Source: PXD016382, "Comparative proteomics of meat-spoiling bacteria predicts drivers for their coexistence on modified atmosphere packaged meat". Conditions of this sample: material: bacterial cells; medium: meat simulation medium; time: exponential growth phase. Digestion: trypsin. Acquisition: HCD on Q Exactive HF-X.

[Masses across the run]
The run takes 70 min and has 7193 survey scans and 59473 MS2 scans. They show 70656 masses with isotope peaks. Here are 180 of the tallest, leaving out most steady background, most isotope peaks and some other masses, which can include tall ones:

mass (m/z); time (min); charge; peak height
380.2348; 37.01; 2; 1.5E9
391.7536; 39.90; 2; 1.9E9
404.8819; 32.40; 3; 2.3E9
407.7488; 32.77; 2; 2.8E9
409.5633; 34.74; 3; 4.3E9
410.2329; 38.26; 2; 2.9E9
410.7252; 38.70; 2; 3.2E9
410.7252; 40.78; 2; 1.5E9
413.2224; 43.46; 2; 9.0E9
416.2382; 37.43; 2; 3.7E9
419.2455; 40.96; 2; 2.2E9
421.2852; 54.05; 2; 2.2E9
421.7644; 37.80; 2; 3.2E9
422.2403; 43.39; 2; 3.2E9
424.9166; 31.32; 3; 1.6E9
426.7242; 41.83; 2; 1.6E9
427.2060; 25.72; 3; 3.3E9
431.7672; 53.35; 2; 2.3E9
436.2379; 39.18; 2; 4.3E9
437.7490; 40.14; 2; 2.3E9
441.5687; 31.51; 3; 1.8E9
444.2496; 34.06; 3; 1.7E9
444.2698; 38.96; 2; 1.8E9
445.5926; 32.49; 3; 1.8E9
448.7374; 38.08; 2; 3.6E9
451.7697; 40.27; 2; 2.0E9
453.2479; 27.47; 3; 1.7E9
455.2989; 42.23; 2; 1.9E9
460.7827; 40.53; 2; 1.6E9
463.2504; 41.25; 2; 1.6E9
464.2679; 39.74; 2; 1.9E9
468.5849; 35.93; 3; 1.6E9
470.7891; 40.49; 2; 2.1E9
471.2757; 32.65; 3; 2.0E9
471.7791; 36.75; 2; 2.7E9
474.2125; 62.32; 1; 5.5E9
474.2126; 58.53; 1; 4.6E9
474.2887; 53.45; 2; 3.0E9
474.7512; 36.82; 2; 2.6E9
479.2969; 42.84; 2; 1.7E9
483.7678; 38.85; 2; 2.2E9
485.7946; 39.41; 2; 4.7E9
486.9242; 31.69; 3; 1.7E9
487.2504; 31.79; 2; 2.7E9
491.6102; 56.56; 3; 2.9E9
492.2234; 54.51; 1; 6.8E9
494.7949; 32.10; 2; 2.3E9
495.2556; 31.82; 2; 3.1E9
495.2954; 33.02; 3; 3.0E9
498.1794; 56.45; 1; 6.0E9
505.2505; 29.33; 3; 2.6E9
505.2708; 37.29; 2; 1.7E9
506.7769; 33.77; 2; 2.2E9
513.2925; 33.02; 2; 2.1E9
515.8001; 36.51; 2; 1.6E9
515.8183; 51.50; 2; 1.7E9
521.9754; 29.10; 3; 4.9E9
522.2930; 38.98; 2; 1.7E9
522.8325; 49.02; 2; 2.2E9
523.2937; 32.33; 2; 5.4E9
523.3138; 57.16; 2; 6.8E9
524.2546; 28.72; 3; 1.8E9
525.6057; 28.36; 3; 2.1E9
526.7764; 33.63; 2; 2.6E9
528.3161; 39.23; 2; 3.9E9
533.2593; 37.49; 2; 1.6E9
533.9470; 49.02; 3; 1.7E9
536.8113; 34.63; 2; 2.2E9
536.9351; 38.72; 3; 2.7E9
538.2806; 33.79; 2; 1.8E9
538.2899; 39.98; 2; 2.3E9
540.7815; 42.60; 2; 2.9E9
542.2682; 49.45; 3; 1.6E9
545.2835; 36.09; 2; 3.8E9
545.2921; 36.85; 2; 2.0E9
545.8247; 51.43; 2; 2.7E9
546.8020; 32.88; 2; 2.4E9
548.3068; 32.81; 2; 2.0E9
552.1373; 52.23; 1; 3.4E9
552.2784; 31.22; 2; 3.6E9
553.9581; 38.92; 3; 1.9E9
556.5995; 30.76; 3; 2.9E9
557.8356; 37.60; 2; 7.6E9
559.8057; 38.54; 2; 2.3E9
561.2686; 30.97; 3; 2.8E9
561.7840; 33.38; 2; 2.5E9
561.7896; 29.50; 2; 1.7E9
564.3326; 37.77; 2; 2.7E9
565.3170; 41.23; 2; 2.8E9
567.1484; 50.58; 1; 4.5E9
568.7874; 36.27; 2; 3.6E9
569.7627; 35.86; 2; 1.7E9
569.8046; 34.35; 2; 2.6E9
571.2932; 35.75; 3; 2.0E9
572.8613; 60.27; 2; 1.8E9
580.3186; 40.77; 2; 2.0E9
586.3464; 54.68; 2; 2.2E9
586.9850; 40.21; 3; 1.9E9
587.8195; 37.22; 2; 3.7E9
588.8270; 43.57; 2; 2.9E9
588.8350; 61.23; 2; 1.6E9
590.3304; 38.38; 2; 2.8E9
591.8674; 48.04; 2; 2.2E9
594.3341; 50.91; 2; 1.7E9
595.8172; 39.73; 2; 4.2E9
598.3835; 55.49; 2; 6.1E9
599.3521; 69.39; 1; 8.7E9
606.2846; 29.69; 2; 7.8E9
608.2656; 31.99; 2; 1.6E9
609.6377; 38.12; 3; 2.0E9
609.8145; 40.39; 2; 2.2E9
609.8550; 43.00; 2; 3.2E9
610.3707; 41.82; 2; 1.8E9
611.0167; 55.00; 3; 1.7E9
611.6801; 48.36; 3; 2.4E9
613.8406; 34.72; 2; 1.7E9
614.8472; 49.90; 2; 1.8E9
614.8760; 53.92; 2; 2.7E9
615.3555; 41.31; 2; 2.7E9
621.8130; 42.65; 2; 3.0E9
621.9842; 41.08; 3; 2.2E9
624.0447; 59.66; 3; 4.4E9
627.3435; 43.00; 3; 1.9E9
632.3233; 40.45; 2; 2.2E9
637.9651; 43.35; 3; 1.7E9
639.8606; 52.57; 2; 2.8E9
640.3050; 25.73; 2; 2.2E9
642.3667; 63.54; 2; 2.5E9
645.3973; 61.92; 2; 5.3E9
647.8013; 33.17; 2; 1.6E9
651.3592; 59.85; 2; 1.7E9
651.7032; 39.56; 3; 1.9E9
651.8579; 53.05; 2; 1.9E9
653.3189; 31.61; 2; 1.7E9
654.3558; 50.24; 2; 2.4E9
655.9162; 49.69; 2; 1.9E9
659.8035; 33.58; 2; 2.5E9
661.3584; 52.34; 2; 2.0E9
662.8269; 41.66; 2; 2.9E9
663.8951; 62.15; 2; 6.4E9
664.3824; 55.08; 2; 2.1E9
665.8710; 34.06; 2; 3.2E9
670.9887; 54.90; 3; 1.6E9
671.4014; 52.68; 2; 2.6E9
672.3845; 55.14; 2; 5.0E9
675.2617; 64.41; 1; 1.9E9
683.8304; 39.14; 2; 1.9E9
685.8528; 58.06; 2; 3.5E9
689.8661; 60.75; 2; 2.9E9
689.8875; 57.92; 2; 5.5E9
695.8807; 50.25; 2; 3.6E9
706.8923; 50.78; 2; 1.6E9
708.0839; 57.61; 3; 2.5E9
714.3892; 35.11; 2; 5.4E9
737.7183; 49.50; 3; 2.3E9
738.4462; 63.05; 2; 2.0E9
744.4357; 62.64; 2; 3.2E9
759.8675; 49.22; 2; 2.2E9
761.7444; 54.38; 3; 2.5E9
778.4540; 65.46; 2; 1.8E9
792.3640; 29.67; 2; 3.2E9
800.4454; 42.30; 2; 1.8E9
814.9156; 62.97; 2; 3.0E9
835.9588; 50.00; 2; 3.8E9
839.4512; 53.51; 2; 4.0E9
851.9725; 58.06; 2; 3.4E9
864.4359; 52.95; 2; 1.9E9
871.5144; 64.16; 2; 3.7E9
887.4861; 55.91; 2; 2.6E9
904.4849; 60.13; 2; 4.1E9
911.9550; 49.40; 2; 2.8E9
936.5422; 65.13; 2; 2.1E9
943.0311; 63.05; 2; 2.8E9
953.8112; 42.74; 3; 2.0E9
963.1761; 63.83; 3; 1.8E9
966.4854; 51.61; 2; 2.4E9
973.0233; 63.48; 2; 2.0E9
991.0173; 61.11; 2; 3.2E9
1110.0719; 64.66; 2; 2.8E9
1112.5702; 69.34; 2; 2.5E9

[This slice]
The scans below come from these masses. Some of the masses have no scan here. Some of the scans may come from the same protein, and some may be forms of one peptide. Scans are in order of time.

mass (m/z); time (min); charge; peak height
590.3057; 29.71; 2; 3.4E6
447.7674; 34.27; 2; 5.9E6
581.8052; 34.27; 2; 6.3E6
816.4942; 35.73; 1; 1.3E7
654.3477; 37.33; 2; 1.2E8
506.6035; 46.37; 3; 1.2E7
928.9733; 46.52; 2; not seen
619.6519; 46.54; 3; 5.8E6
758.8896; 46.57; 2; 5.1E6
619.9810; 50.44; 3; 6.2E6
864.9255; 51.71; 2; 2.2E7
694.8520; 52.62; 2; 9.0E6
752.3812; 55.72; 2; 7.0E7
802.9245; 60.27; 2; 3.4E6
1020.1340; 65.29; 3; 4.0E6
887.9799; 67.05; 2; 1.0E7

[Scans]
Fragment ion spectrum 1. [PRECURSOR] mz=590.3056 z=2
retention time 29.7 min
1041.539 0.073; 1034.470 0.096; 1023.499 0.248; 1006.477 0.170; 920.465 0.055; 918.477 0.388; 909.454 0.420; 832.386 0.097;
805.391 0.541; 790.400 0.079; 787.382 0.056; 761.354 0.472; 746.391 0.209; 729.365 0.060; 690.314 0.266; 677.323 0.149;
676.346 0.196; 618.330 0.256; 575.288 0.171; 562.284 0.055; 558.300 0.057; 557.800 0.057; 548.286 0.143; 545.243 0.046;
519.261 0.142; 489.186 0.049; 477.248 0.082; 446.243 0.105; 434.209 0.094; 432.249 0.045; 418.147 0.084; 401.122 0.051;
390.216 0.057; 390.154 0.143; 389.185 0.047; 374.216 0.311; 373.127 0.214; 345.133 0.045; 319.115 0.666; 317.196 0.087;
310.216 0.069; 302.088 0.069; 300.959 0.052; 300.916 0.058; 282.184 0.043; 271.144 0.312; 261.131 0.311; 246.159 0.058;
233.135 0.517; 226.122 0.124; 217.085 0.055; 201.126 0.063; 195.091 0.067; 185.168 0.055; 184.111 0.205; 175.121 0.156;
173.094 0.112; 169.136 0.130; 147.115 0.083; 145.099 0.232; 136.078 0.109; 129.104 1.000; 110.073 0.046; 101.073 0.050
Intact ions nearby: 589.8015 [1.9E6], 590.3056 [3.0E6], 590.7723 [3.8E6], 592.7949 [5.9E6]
Interpreted peaks: {"175.121": "y1", "477.248": "y4", "548.286": "y5", "676.346": "y6", "805.391": "y7", "918.477": "y8", "261.131": "b2", "374.216": "b3", "787.382": "y7-18", "310.216": "b3-64", "233.135": "a2", "557.800": "precursor-64^2+", "101.073": "immonium Q", "558.300": "precursor-64^2+ 13C"}
ID: M[Oxidation]LIEQANTSR selected as M+1 (near certain, 99%)

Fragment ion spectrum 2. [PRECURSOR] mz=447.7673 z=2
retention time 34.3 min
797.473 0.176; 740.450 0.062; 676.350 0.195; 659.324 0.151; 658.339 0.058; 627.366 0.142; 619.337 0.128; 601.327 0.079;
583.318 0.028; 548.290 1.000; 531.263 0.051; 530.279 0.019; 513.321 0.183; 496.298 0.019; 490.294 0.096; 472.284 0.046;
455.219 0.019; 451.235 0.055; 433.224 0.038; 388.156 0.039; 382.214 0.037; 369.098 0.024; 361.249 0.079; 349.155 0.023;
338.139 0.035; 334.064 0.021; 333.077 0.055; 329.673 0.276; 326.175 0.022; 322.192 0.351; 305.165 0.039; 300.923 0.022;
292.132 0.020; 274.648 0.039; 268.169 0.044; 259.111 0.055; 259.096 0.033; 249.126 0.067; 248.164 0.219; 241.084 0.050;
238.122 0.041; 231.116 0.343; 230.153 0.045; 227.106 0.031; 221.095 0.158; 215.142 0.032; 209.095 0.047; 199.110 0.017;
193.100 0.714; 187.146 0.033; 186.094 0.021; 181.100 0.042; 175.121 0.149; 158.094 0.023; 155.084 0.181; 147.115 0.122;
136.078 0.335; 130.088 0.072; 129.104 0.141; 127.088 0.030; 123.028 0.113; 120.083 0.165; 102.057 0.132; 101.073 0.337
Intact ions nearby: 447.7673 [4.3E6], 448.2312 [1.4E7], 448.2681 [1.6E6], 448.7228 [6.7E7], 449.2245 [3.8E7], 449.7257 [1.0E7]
Interpreted peaks: {"175.121": "y1", "513.321": "y4", "627.366": "y5", "740.450": "y6", "797.473": "y7", "155.084": "b2", "268.169": "b3", "382.214": "b4", "158.094": "y1-17", "496.298": "y4-17", "127.088": "a2", "101.073": "immonium Q"}
ID: PGINPQLR (very likely, 85%)

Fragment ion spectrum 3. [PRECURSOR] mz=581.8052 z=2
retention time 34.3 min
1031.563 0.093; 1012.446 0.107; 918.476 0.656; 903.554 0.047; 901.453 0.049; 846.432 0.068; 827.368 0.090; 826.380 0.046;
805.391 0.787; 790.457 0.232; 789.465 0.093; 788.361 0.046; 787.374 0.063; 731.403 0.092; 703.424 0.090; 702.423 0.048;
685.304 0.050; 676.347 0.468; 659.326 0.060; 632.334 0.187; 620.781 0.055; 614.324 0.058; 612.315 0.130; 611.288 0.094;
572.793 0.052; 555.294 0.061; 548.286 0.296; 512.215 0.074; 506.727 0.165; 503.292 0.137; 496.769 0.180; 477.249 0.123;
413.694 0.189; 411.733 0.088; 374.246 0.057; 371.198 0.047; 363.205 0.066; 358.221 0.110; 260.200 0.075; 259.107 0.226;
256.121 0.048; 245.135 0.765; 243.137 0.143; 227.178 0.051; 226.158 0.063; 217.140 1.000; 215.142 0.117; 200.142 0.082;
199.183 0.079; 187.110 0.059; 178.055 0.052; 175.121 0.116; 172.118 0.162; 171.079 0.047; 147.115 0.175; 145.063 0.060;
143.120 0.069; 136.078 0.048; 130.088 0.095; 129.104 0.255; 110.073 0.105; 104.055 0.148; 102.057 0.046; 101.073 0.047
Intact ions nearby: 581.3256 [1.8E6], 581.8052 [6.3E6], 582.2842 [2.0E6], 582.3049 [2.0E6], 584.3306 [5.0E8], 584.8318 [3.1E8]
Interpreted peaks: {"175.121": "y1", "363.205": "y3", "477.249": "y4", "548.286": "y5", "676.347": "y6", "805.391": "y7", "918.476": "y8", "1031.563": "y9", "245.135": "b2", "358.221": "b3", "901.453": "b8", "659.326": "y6-17", "787.374": "y7-18", "788.361": "y7-17", "217.140": "a2", "199.183": "internal LI-28", "215.142": "internal IE-28", "227.178": "internal LI", "243.137": "internal IE", "371.198": "internal IEQ", "101.073": "immonium Q", "102.057": "immonium E", "104.055": "immonium M"}
ID: MLIEQANTSR (near certain, 99%)

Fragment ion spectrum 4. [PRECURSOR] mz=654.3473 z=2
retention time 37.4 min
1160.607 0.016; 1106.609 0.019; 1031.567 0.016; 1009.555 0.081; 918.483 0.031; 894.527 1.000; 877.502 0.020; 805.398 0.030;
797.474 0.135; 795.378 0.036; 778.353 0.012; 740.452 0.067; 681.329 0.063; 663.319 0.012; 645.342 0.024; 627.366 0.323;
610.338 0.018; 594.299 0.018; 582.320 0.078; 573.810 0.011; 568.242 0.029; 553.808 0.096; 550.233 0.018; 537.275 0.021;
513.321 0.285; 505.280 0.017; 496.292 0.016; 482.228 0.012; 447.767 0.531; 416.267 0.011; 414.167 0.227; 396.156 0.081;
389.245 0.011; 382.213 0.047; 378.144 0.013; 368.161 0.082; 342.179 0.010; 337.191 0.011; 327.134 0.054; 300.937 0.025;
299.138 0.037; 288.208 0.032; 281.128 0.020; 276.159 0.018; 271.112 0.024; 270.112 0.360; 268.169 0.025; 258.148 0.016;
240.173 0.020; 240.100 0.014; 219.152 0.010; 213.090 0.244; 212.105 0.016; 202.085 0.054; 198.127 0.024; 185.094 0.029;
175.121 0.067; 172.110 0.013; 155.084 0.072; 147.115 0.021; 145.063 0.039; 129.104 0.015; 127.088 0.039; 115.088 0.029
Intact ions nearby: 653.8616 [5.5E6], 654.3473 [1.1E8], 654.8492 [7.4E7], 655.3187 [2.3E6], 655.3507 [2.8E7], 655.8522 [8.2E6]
Against scan 2, this peptide measures about 413.16 Da heavier. Recurring here: scan 2's y1, y4, y5, y6 and y7. Moved by the same mass: scan 2's b2 to 568.242 (b7 here), b3 to 681.329 (b8 here), b4 to 795.378 (b9 here).
Interpreted peaks: {"175.121": "y1", "288.208": "y2", "416.267": "y3", "513.321": "y4", "627.366": "y5", "740.452": "y6", "797.474": "y7", "894.527": "y8", "447.767": "y8^2+", "1009.555": "y9", "505.280": "y9^2+", "1106.609": "y10", "553.808": "y10^2+", "582.320": "y11^2+", "145.063": "b2", "202.085": "b3", "299.138": "b4", "414.167": "b5", "568.242": "b7", "681.329": "b8", "795.378": "b9", "496.292": "y4-17", "610.338": "y5-17", "877.502": "y8-17", "573.810": "y11-17^2+", "281.128": "b4-18", "396.156": "b5-18", "550.233": "b7-18", "663.319": "b8-18", "778.353": "b9-17", "645.342": "precursor-18^2+", "127.088": "internal GP-28", "155.084": "internal GP", "185.094": "internal PD-28", "212.105": "internal NP", "213.090": "internal PD", "268.169": "internal PGI", "270.112": "internal GPD", "327.134": "internal GGPD", "382.213": "internal PGIN", "594.299": "internal PDPGIN"}
ID: SGGPDPGINPQLR (near certain, 99%)

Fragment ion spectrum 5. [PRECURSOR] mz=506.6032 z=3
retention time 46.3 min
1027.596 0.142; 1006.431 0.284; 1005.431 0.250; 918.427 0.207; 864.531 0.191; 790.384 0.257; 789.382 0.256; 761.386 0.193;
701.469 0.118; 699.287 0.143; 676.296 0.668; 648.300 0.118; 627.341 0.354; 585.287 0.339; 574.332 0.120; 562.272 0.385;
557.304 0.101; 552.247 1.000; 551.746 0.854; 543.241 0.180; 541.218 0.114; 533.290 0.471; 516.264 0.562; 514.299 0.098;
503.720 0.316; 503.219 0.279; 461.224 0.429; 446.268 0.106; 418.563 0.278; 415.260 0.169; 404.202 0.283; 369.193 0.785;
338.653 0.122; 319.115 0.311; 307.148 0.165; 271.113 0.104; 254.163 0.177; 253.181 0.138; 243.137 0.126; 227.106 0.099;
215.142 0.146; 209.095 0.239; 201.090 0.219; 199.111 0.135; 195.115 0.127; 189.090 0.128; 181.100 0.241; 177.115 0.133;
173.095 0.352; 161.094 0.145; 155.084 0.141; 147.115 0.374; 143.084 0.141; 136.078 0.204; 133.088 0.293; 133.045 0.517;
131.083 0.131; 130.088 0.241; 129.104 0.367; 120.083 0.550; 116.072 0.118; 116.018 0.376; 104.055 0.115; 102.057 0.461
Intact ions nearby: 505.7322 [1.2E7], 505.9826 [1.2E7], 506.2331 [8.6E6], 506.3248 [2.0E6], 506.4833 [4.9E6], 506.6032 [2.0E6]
Interpreted peaks: {"147.115": "y1", "701.469": "y6", "864.531": "y7", "1027.596": "y8", "514.299": "y8^2+", "201.090": "b2", "129.104": "y1-18", "130.088": "y1-17", "173.095": "a2", "102.057": "immonium E", "104.055": "immonium M", "136.078": "immonium Y"}
ID: AEASMYYAELLKK selected as M+1 (very likely, 85%)

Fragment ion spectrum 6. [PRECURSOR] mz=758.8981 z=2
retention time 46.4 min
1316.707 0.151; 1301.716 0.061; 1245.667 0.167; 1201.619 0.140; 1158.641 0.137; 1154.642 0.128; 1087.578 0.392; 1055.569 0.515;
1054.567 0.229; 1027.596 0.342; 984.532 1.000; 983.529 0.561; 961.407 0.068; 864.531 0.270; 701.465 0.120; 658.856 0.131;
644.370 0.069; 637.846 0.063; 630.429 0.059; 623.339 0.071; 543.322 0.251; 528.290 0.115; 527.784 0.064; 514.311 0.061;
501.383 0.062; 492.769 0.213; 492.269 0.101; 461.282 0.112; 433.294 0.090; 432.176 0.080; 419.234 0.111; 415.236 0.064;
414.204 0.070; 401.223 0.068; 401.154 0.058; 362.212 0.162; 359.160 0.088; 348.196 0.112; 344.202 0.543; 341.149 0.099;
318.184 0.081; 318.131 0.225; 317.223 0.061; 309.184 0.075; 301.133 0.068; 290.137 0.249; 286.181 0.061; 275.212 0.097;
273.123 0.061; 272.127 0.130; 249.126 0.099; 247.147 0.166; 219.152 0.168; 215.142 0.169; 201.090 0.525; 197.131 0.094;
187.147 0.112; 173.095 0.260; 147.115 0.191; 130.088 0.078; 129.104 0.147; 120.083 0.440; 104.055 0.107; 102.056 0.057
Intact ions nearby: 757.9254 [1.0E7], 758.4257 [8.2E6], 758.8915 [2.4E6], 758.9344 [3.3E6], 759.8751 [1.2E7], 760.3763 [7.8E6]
Interpreted peaks: {"147.115": "y1", "275.212": "y2", "501.383": "y4", "630.429": "y5", "701.465": "y6", "864.531": "y7", "1027.596": "y8", "1158.641": "y9", "1245.667": "y10", "623.339": "y10^2+", "1316.707": "y11", "658.856": "y11^2+", "201.090": "b2", "272.127": "b3", "359.160": "b4", "129.104": "y1-18", "130.088": "y1-17", "341.149": "b4-18", "173.095": "a2", "102.056": "immonium E", "104.055": "immonium M"}
ID: AEASMYYAELLKK (near certain, 99%)
Probable co-eluting peptide: LTFVAPNQTPEGIK [z=2] - b2 215.142, y3 317.223, b3 362.212, b4 461.282, y5 543.322, y6 644.370, y9 983.529, y10 1054.567

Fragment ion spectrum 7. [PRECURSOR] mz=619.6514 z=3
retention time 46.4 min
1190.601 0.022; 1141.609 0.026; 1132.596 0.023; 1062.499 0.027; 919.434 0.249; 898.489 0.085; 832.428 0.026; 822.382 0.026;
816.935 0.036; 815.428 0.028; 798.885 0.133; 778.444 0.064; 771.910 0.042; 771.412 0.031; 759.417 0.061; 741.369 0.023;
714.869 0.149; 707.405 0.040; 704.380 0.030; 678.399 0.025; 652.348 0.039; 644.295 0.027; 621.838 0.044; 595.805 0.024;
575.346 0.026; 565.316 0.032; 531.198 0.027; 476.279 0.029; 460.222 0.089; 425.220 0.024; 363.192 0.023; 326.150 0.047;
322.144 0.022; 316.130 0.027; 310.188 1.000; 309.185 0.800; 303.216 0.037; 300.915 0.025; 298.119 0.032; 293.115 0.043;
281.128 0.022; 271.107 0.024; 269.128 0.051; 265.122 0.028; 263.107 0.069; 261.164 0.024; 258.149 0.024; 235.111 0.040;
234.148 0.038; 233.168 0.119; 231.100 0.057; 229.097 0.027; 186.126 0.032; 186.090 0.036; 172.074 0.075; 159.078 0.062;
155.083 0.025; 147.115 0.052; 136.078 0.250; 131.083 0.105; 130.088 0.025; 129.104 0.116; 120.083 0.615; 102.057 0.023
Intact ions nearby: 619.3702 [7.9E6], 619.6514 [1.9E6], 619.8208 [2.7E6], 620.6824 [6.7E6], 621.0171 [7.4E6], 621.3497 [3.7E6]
Interpreted peaks: {"147.115": "y1", "303.216": "y2", "565.316": "y4", "678.399": "y5", "898.489": "y7", "1141.609": "y10", "621.838": "y11^2+", "714.869": "y13^2+", "771.412": "y14^2+", "172.074": "b2", "229.097": "b3", "316.130": "b4", "129.104": "y1-18", "130.088": "y1-17", "298.119": "b4-18", "258.149": "internal GSI", "102.057": "immonium E", "120.083": "immonium F", "136.078": "immonium Y", "771.910": "y14^2+ 13C"}
ID: NGGSIGETGSVGYLFDRK (near certain, 99%)

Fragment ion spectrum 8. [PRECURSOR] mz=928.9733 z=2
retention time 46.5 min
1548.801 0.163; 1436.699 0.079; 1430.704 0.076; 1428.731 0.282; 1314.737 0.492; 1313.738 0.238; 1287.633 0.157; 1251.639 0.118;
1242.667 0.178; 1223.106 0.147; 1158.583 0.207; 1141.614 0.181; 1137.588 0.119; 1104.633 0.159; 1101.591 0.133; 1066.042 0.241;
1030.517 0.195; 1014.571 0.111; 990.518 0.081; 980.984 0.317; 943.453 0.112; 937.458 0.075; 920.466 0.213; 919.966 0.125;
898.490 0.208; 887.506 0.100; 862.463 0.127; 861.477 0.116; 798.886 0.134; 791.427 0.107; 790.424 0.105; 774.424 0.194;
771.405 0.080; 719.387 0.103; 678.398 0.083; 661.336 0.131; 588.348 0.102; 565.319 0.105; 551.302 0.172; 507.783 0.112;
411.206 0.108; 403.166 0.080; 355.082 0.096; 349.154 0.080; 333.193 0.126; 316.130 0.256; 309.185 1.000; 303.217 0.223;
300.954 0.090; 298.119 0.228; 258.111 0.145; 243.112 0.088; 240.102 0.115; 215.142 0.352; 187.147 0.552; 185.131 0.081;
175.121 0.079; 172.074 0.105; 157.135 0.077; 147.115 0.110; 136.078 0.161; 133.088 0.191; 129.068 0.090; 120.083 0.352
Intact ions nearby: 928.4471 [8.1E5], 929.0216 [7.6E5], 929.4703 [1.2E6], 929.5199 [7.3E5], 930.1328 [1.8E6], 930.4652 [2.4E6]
Same neutral mass as scan 7, in a different charge state and at about the same time. Recurring here: scan 7's b4, y1, y2, y4, y5, y7, y10 and y14^2+.
Interpreted peaks: {"147.115": "y1", "303.217": "y2", "565.319": "y4", "678.398": "y5", "898.490": "y7", "1141.614": "y10", "1242.667": "y11", "1428.731": "y13", "771.405": "y14^2+", "172.074": "b2", "316.130": "b4", "298.119": "b4-18", "411.206": "b5-18", "919.966": "precursor-18^2+", "920.466": "precursor-17^2+", "120.083": "immonium F", "136.078": "immonium Y"}
ID: NGGSIGETGSVGYLFDRK (near certain, 99%)

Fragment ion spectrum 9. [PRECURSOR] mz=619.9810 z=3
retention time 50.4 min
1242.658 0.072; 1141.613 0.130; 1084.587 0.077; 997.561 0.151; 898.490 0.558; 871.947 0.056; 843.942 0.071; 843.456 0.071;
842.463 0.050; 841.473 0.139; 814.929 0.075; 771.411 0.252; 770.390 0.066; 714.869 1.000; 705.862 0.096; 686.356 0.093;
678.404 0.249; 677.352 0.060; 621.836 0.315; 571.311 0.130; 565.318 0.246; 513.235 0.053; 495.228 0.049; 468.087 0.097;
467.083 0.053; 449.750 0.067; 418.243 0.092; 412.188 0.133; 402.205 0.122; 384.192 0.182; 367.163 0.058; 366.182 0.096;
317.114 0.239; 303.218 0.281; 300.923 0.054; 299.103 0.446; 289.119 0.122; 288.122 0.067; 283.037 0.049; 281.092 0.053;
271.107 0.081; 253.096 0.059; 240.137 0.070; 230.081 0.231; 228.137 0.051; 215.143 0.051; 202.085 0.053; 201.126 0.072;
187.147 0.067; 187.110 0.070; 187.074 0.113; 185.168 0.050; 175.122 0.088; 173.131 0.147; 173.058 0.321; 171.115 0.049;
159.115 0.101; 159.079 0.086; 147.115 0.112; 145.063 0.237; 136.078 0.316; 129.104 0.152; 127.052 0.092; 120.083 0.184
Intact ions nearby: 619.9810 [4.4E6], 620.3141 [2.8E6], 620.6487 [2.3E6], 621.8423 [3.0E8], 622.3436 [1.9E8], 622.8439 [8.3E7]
Compared with scan 7, this peptide measures about 0.99 Da heavier. Shared peaks include scan 7's y2, y4, y5, y7, y10, y11^2+, y13^2+ and y14^2+. Moved by the same mass: scan 7's b2 to 173.058, b3 to 230.081, b4 to 317.114.
Interpreted peaks: {"147.115": "y1", "303.218": "y2", "418.243": "y3", "565.318": "y4", "678.404": "y5", "841.473": "y6", "898.490": "y7", "449.750": "y7^2+", "997.561": "y8", "1084.587": "y9", "1141.613": "y10", "571.311": "y10^2+", "1242.658": "y11", "621.836": "y11^2+", "686.356": "y12^2+", "714.869": "y13^2+", "771.411": "y14^2+", "814.929": "y15^2+", "871.947": "y17^2+", "173.058": "b2", "230.081": "b3", "317.114": "b4", "129.104": "y1-18", "677.352": "y12-18^2+", "705.862": "y13-18^2+", "299.103": "b4-18", "412.188": "b5-18", "145.063": "a2", "202.085": "a3", "289.119": "a4", "159.079": "internal TG", "159.115": "internal SV-28", "171.115": "internal IG", "173.131": "internal SI-28", "187.074": "internal GE", "187.110": "internal SV", "201.126": "internal SI", "288.122": "internal GET", "120.083": "immonium F", "136.078": "immonium Y"}
ID: N[Deamidated]GGSIGETGSVGYLFDRK (near certain, 99%)

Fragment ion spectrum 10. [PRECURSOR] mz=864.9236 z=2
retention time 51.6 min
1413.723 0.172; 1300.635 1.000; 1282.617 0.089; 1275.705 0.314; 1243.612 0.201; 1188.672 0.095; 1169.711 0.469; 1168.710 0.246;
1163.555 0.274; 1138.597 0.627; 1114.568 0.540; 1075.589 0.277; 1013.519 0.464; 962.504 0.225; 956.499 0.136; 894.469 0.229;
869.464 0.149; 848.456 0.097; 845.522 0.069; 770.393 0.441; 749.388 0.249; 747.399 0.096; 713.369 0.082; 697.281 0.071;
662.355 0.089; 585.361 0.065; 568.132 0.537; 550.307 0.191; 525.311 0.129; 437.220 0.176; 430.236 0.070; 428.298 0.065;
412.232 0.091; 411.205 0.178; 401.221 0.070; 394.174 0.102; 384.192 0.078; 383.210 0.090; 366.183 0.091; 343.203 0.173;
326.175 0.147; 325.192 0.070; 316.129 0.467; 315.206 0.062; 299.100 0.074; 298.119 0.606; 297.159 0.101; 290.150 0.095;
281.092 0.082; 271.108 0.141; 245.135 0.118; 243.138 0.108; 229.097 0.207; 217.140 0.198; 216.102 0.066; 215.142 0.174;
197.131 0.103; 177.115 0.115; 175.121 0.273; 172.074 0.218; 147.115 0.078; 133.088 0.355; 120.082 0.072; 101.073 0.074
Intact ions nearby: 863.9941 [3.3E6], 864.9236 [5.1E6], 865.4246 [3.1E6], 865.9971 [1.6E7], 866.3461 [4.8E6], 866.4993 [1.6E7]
Relative to scan 8, this peptide measures about 128.10 Da lighter. The peaks in common include that scan's b2 and b4. Moved by the same mass: scan 8's y2 to 175.121 (y1 here), y4 to 437.220 (y3 here), y5 to 550.307 (y4 here), y7 to 770.393 (y6 here), y10 to 1013.519 (y9 here).
Interpreted peaks: {"175.121": "y1", "290.150": "y2", "437.220": "y3", "550.307": "y4", "713.369": "y5", "770.393": "y6", "869.464": "y7", "956.499": "y8", "1013.519": "y9", "1114.568": "y10", "1243.612": "y11", "1300.635": "y12", "1413.723": "y13", "172.074": "b2", "229.097": "b3", "316.129": "b4", "1282.617": "y12-18", "298.119": "b4-18", "299.100": "b4-17", "411.205": "b5-18", "120.082": "immonium F"}
ID: NGGSIGETGSVGYLFDR (near certain, 99%)

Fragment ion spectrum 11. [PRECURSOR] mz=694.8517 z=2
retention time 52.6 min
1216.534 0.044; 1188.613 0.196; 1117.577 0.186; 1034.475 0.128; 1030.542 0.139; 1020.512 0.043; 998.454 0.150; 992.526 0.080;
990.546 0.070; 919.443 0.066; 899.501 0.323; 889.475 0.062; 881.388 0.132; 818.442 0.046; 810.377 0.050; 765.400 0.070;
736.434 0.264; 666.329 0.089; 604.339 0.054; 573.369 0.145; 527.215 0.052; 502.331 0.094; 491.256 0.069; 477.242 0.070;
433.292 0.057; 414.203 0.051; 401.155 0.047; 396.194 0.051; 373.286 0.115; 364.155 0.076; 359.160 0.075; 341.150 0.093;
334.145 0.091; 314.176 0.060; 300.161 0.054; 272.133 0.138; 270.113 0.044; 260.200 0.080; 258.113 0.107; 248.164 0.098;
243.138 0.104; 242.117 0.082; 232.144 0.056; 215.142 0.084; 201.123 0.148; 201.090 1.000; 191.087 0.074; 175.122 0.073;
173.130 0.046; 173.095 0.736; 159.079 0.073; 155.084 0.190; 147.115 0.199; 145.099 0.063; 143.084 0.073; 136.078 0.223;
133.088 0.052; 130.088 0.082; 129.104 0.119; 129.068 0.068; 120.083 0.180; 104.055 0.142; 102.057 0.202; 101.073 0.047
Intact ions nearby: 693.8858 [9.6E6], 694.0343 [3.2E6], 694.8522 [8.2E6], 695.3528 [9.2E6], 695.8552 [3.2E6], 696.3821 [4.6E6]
Against scan 6, this peptide measures about 128.09 Da lighter. The peaks in common include scan 6's b2, b4 and y1. Shifted by that mass: scan 6's y4 to 373.286 (y3 here), y5 to 502.331 (y4 here), y6 to 573.369 (y5 here), y7 to 736.434 (y6 here), y8 to 899.501 (y7 here).
Interpreted peaks: {"147.115": "y1", "260.200": "y2", "373.286": "y3", "502.331": "y4", "573.369": "y5", "736.434": "y6", "899.501": "y7", "1030.542": "y8", "1117.577": "y9", "1188.613": "y10", "201.090": "b2", "359.160": "b4", "129.104": "y1-18", "130.088": "y1-17", "341.150": "b4-18", "173.095": "a2", "159.079": "internal AS", "215.142": "internal EL-28", "243.138": "internal EL", "314.176": "internal AEL", "364.155": "internal YAE", "477.242": "internal YAEL", "102.057": "immonium E", "104.055": "immonium M", "136.078": "immonium Y"}
ID: AEASMYYAELLK (near certain, 99%)
Probable co-eluting peptide: AGEVDATDYFFR [z=2] - b2 129.068, y1 175.122, b3 258.113, y7 919.443, y8 1034.475, b11 1216.534

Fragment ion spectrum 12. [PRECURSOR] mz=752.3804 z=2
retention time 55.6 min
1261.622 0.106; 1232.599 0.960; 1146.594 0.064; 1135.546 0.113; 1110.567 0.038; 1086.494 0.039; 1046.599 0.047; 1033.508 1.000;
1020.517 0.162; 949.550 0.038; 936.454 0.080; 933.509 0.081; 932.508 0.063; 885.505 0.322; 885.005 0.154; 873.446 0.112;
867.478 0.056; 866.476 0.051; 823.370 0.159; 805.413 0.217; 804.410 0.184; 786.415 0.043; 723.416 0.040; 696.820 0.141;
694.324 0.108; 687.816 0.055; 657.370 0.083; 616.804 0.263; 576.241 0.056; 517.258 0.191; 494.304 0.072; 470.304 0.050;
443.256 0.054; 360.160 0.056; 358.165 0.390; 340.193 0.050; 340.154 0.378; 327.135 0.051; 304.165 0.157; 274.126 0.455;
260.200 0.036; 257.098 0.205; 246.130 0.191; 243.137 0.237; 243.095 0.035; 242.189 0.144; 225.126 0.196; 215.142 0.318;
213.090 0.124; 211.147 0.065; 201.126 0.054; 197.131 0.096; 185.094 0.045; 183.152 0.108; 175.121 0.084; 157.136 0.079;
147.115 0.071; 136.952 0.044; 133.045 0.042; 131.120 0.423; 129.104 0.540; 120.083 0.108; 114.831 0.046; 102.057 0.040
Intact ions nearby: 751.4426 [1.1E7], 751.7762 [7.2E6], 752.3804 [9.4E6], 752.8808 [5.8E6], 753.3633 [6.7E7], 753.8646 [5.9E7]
Interpreted peaks: {"175.121": "y1", "304.165": "y2", "694.324": "y5", "823.370": "y6", "936.454": "y7", "1033.508": "y8", "517.258": "y8^2+", "1146.594": "y9", "1261.622": "y10", "243.137": "b2", "358.165": "b3", "225.126": "b2-18", "340.154": "b3-18", "102.057": "a1", "215.142": "a2", "340.193": "internal PIE", "120.083": "immonium F"}
ID: ELDLPIEFQDER (near certain, 99%)
Probable co-eluting peptide: IC[Carbamidomethyl]PDFSEYSFLK [z=2] - y1 147.115, y2 260.200, b2 274.126, y4 494.304, y5 657.370, y6 786.415, y7 873.446, y8 1020.517, y9 1135.546, y10 1232.599

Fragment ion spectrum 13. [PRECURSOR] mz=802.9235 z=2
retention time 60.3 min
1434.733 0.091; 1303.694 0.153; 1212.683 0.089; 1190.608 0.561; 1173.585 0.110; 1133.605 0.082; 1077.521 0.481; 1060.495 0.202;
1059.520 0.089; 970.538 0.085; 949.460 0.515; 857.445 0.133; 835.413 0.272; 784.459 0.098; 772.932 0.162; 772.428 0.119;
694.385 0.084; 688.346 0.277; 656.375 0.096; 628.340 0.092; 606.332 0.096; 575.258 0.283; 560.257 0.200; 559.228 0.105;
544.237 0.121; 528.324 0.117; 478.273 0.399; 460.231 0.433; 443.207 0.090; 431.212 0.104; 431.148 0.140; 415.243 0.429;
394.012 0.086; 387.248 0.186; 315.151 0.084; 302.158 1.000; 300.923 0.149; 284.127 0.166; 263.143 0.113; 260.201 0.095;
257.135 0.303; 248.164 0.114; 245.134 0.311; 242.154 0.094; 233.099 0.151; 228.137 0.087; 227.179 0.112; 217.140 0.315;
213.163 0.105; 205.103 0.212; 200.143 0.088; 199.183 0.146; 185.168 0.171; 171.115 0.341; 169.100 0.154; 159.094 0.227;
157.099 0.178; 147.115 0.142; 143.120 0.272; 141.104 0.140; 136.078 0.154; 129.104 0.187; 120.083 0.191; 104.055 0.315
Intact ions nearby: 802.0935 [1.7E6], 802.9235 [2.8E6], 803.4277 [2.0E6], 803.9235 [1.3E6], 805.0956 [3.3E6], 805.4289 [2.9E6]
Interpreted peaks: {"460.231": "y4", "575.258": "y5", "688.346": "y6", "835.413": "y7", "949.460": "y8", "1077.521": "y9", "1190.608": "y10", "1303.694": "y11", "1434.733": "y12", "171.115": "b2", "302.158": "b3", "415.243": "b4", "528.324": "b5", "443.207": "y4-17", "1059.520": "y9-18", "1060.495": "y9-17", "1173.585": "y10-17", "143.120": "a2", "387.248": "a4", "199.183": "internal IL-28", "217.140": "internal MI-28", "227.179": "internal IL", "242.154": "internal LQ", "245.134": "internal MI", "104.055": "immonium M", "120.083": "immonium F"}
ID: AVMILQNFLDGNRN (near certain, 99%)

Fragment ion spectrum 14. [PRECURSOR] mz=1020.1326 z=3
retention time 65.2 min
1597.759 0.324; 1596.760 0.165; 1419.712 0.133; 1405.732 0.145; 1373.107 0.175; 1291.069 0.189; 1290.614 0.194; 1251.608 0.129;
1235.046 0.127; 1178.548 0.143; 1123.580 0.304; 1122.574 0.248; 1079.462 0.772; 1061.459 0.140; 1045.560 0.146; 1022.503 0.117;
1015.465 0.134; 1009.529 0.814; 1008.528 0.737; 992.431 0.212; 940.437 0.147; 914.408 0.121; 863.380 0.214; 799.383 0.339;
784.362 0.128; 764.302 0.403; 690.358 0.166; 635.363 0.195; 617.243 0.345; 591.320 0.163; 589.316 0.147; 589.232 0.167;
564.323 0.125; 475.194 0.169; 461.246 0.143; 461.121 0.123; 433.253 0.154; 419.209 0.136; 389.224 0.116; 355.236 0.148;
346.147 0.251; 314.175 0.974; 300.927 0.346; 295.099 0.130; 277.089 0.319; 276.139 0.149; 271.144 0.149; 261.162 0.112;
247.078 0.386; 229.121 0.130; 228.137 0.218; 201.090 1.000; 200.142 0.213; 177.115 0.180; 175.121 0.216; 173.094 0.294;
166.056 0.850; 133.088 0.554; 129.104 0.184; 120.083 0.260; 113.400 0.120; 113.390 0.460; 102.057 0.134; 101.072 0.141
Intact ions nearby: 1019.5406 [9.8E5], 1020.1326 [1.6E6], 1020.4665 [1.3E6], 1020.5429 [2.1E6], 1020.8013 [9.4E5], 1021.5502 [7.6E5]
Interpreted peaks: {"166.056": "y1", "295.099": "y2", "617.243": "y5", "863.380": "y7", "992.431": "y8", "1079.462": "y9", "1235.046": "y21^2+", "201.090": "b2", "314.175": "b3", "461.246": "b4", "690.358": "b6", "940.437": "b16^2+", "277.089": "y2-18", "799.383": "y7-64", "1015.465": "y9-64", "1061.459": "y9-18", "173.094": "a2", "433.253": "a4", "389.224": "internal LFQ", "461.121": "internal DDDD", "101.072": "immonium Q", "102.057": "immonium E", "120.083": "immonium F"}
ID: AELFQTMLDKLEDDDDVSEVFHNAEM[Oxidation] selected as M+1 (near certain, 99%)

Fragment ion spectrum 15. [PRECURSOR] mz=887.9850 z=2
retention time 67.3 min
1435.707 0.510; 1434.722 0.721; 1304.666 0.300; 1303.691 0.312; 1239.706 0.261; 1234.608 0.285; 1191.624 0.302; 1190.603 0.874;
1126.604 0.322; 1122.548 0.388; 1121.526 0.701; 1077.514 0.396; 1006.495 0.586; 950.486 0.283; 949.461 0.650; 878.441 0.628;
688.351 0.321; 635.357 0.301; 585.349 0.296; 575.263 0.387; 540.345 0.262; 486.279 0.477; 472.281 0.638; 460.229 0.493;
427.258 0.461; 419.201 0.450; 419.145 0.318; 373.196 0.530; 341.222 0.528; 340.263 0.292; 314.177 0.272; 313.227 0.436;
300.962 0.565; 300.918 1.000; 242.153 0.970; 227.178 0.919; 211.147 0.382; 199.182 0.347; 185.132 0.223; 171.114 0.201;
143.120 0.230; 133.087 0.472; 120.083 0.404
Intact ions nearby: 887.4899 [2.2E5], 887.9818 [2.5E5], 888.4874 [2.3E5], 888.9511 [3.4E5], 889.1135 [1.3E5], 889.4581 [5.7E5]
Against scan 13, this peptide measures about 170.12 Da heavier. The peaks in common include that scan's y4, y5, y6, y8, y9, y10, y11 and y12.
Interpreted peaks: {"460.229": "y4", "575.263": "y5", "688.351": "y6", "949.461": "y8", "1077.514": "y9", "1190.603": "y10", "1303.691": "y11", "1434.722": "y12", "171.114": "b2", "242.153": "b3", "341.222": "b4", "585.349": "b6", "143.120": "a2", "313.227": "a4", "373.196": "internal AAVM", "486.279": "internal MILQ", "120.083": "immonium F"}
ID: VAAVMILQNFLDGNRN (very likely, 90%)

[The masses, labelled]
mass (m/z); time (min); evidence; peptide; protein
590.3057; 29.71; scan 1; M[Oxidation]LIEQANTSR selected as M+1; Putative pre-16S rRNA nuclease (A0A2R8A1L7)
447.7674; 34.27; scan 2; PGINPQLR; Probable transcriptional regulatory protein CKN69_12720 (A0A5F0MD44)
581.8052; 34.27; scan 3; MLIEQANTSR; Putative pre-16S rRNA nuclease (A0A2R8A1L7)
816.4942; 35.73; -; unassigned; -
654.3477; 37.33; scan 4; SGGPDPGINPQLR; Probable transcriptional regulatory protein CKN69_12720 (A0A5F0MD44)
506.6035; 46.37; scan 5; AEASMYYAELLKK selected as M+1; Putative pre-16S rRNA nuclease (A0A2R8A1L7)
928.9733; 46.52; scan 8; NGGSIGETGSVGYLFDRK; Probable transcriptional regulatory protein CKN69_12720 (A0A5F0MD44)
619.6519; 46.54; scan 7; NGGSIGETGSVGYLFDRK; Probable transcriptional regulatory protein CKN69_12720 (A0A5F0MD44)
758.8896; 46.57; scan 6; AEASMYYAELLKK; Putative pre-16S rRNA nuclease (A0A2R8A1L7)
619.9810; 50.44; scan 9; N[Deamidated]GGSIGETGSVGYLFDRK; Probable transcriptional regulatory protein CKN69_12720 (A0A5F0MD44)
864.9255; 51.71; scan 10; NGGSIGETGSVGYLFDR; Probable transcriptional regulatory protein CKN69_12720 (A0A5F0MD44)
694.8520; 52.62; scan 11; AEASMYYAELLK; Putative pre-16S rRNA nuclease (A0A2R8A1L7)
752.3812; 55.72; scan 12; ELDLPIEFQDER; Putative pre-16S rRNA nuclease (A0A2R8A1L7)
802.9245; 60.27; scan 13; AVMILQNFLDGNRN; Putative pre-16S rRNA nuclease (A0A2R8A1L7)
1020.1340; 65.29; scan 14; AELFQTMLDKLEDDDDVSEVFHNAEM[Oxidation] selected as M+1; Probable transcriptional regulatory protein CKN69_12720 (A0A5F0MD44)
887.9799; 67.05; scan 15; VAAVMILQNFLDGNRN; Putative pre-16S rRNA nuclease (A0A2R8A1L7)

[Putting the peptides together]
- Scans 1, 3, 5, 6, 11, 12, 13 and 15: 6 peptides of Putative pre-16S rRNA nuclease (CKN69_11370, A0A2R8A1L7). These scans cover residues 73-97, 106-115 and 125-140 of its 140 residues.
- Scans 2, 4, 7, 8, 9, 10 and 14: 5 peptides of Probable transcriptional regulatory protein CKN69_12720 (CKN69_12720, A0A5F0MD44). These scans cover residues 38-50, 120-137 and 216-241 of its 241 residues.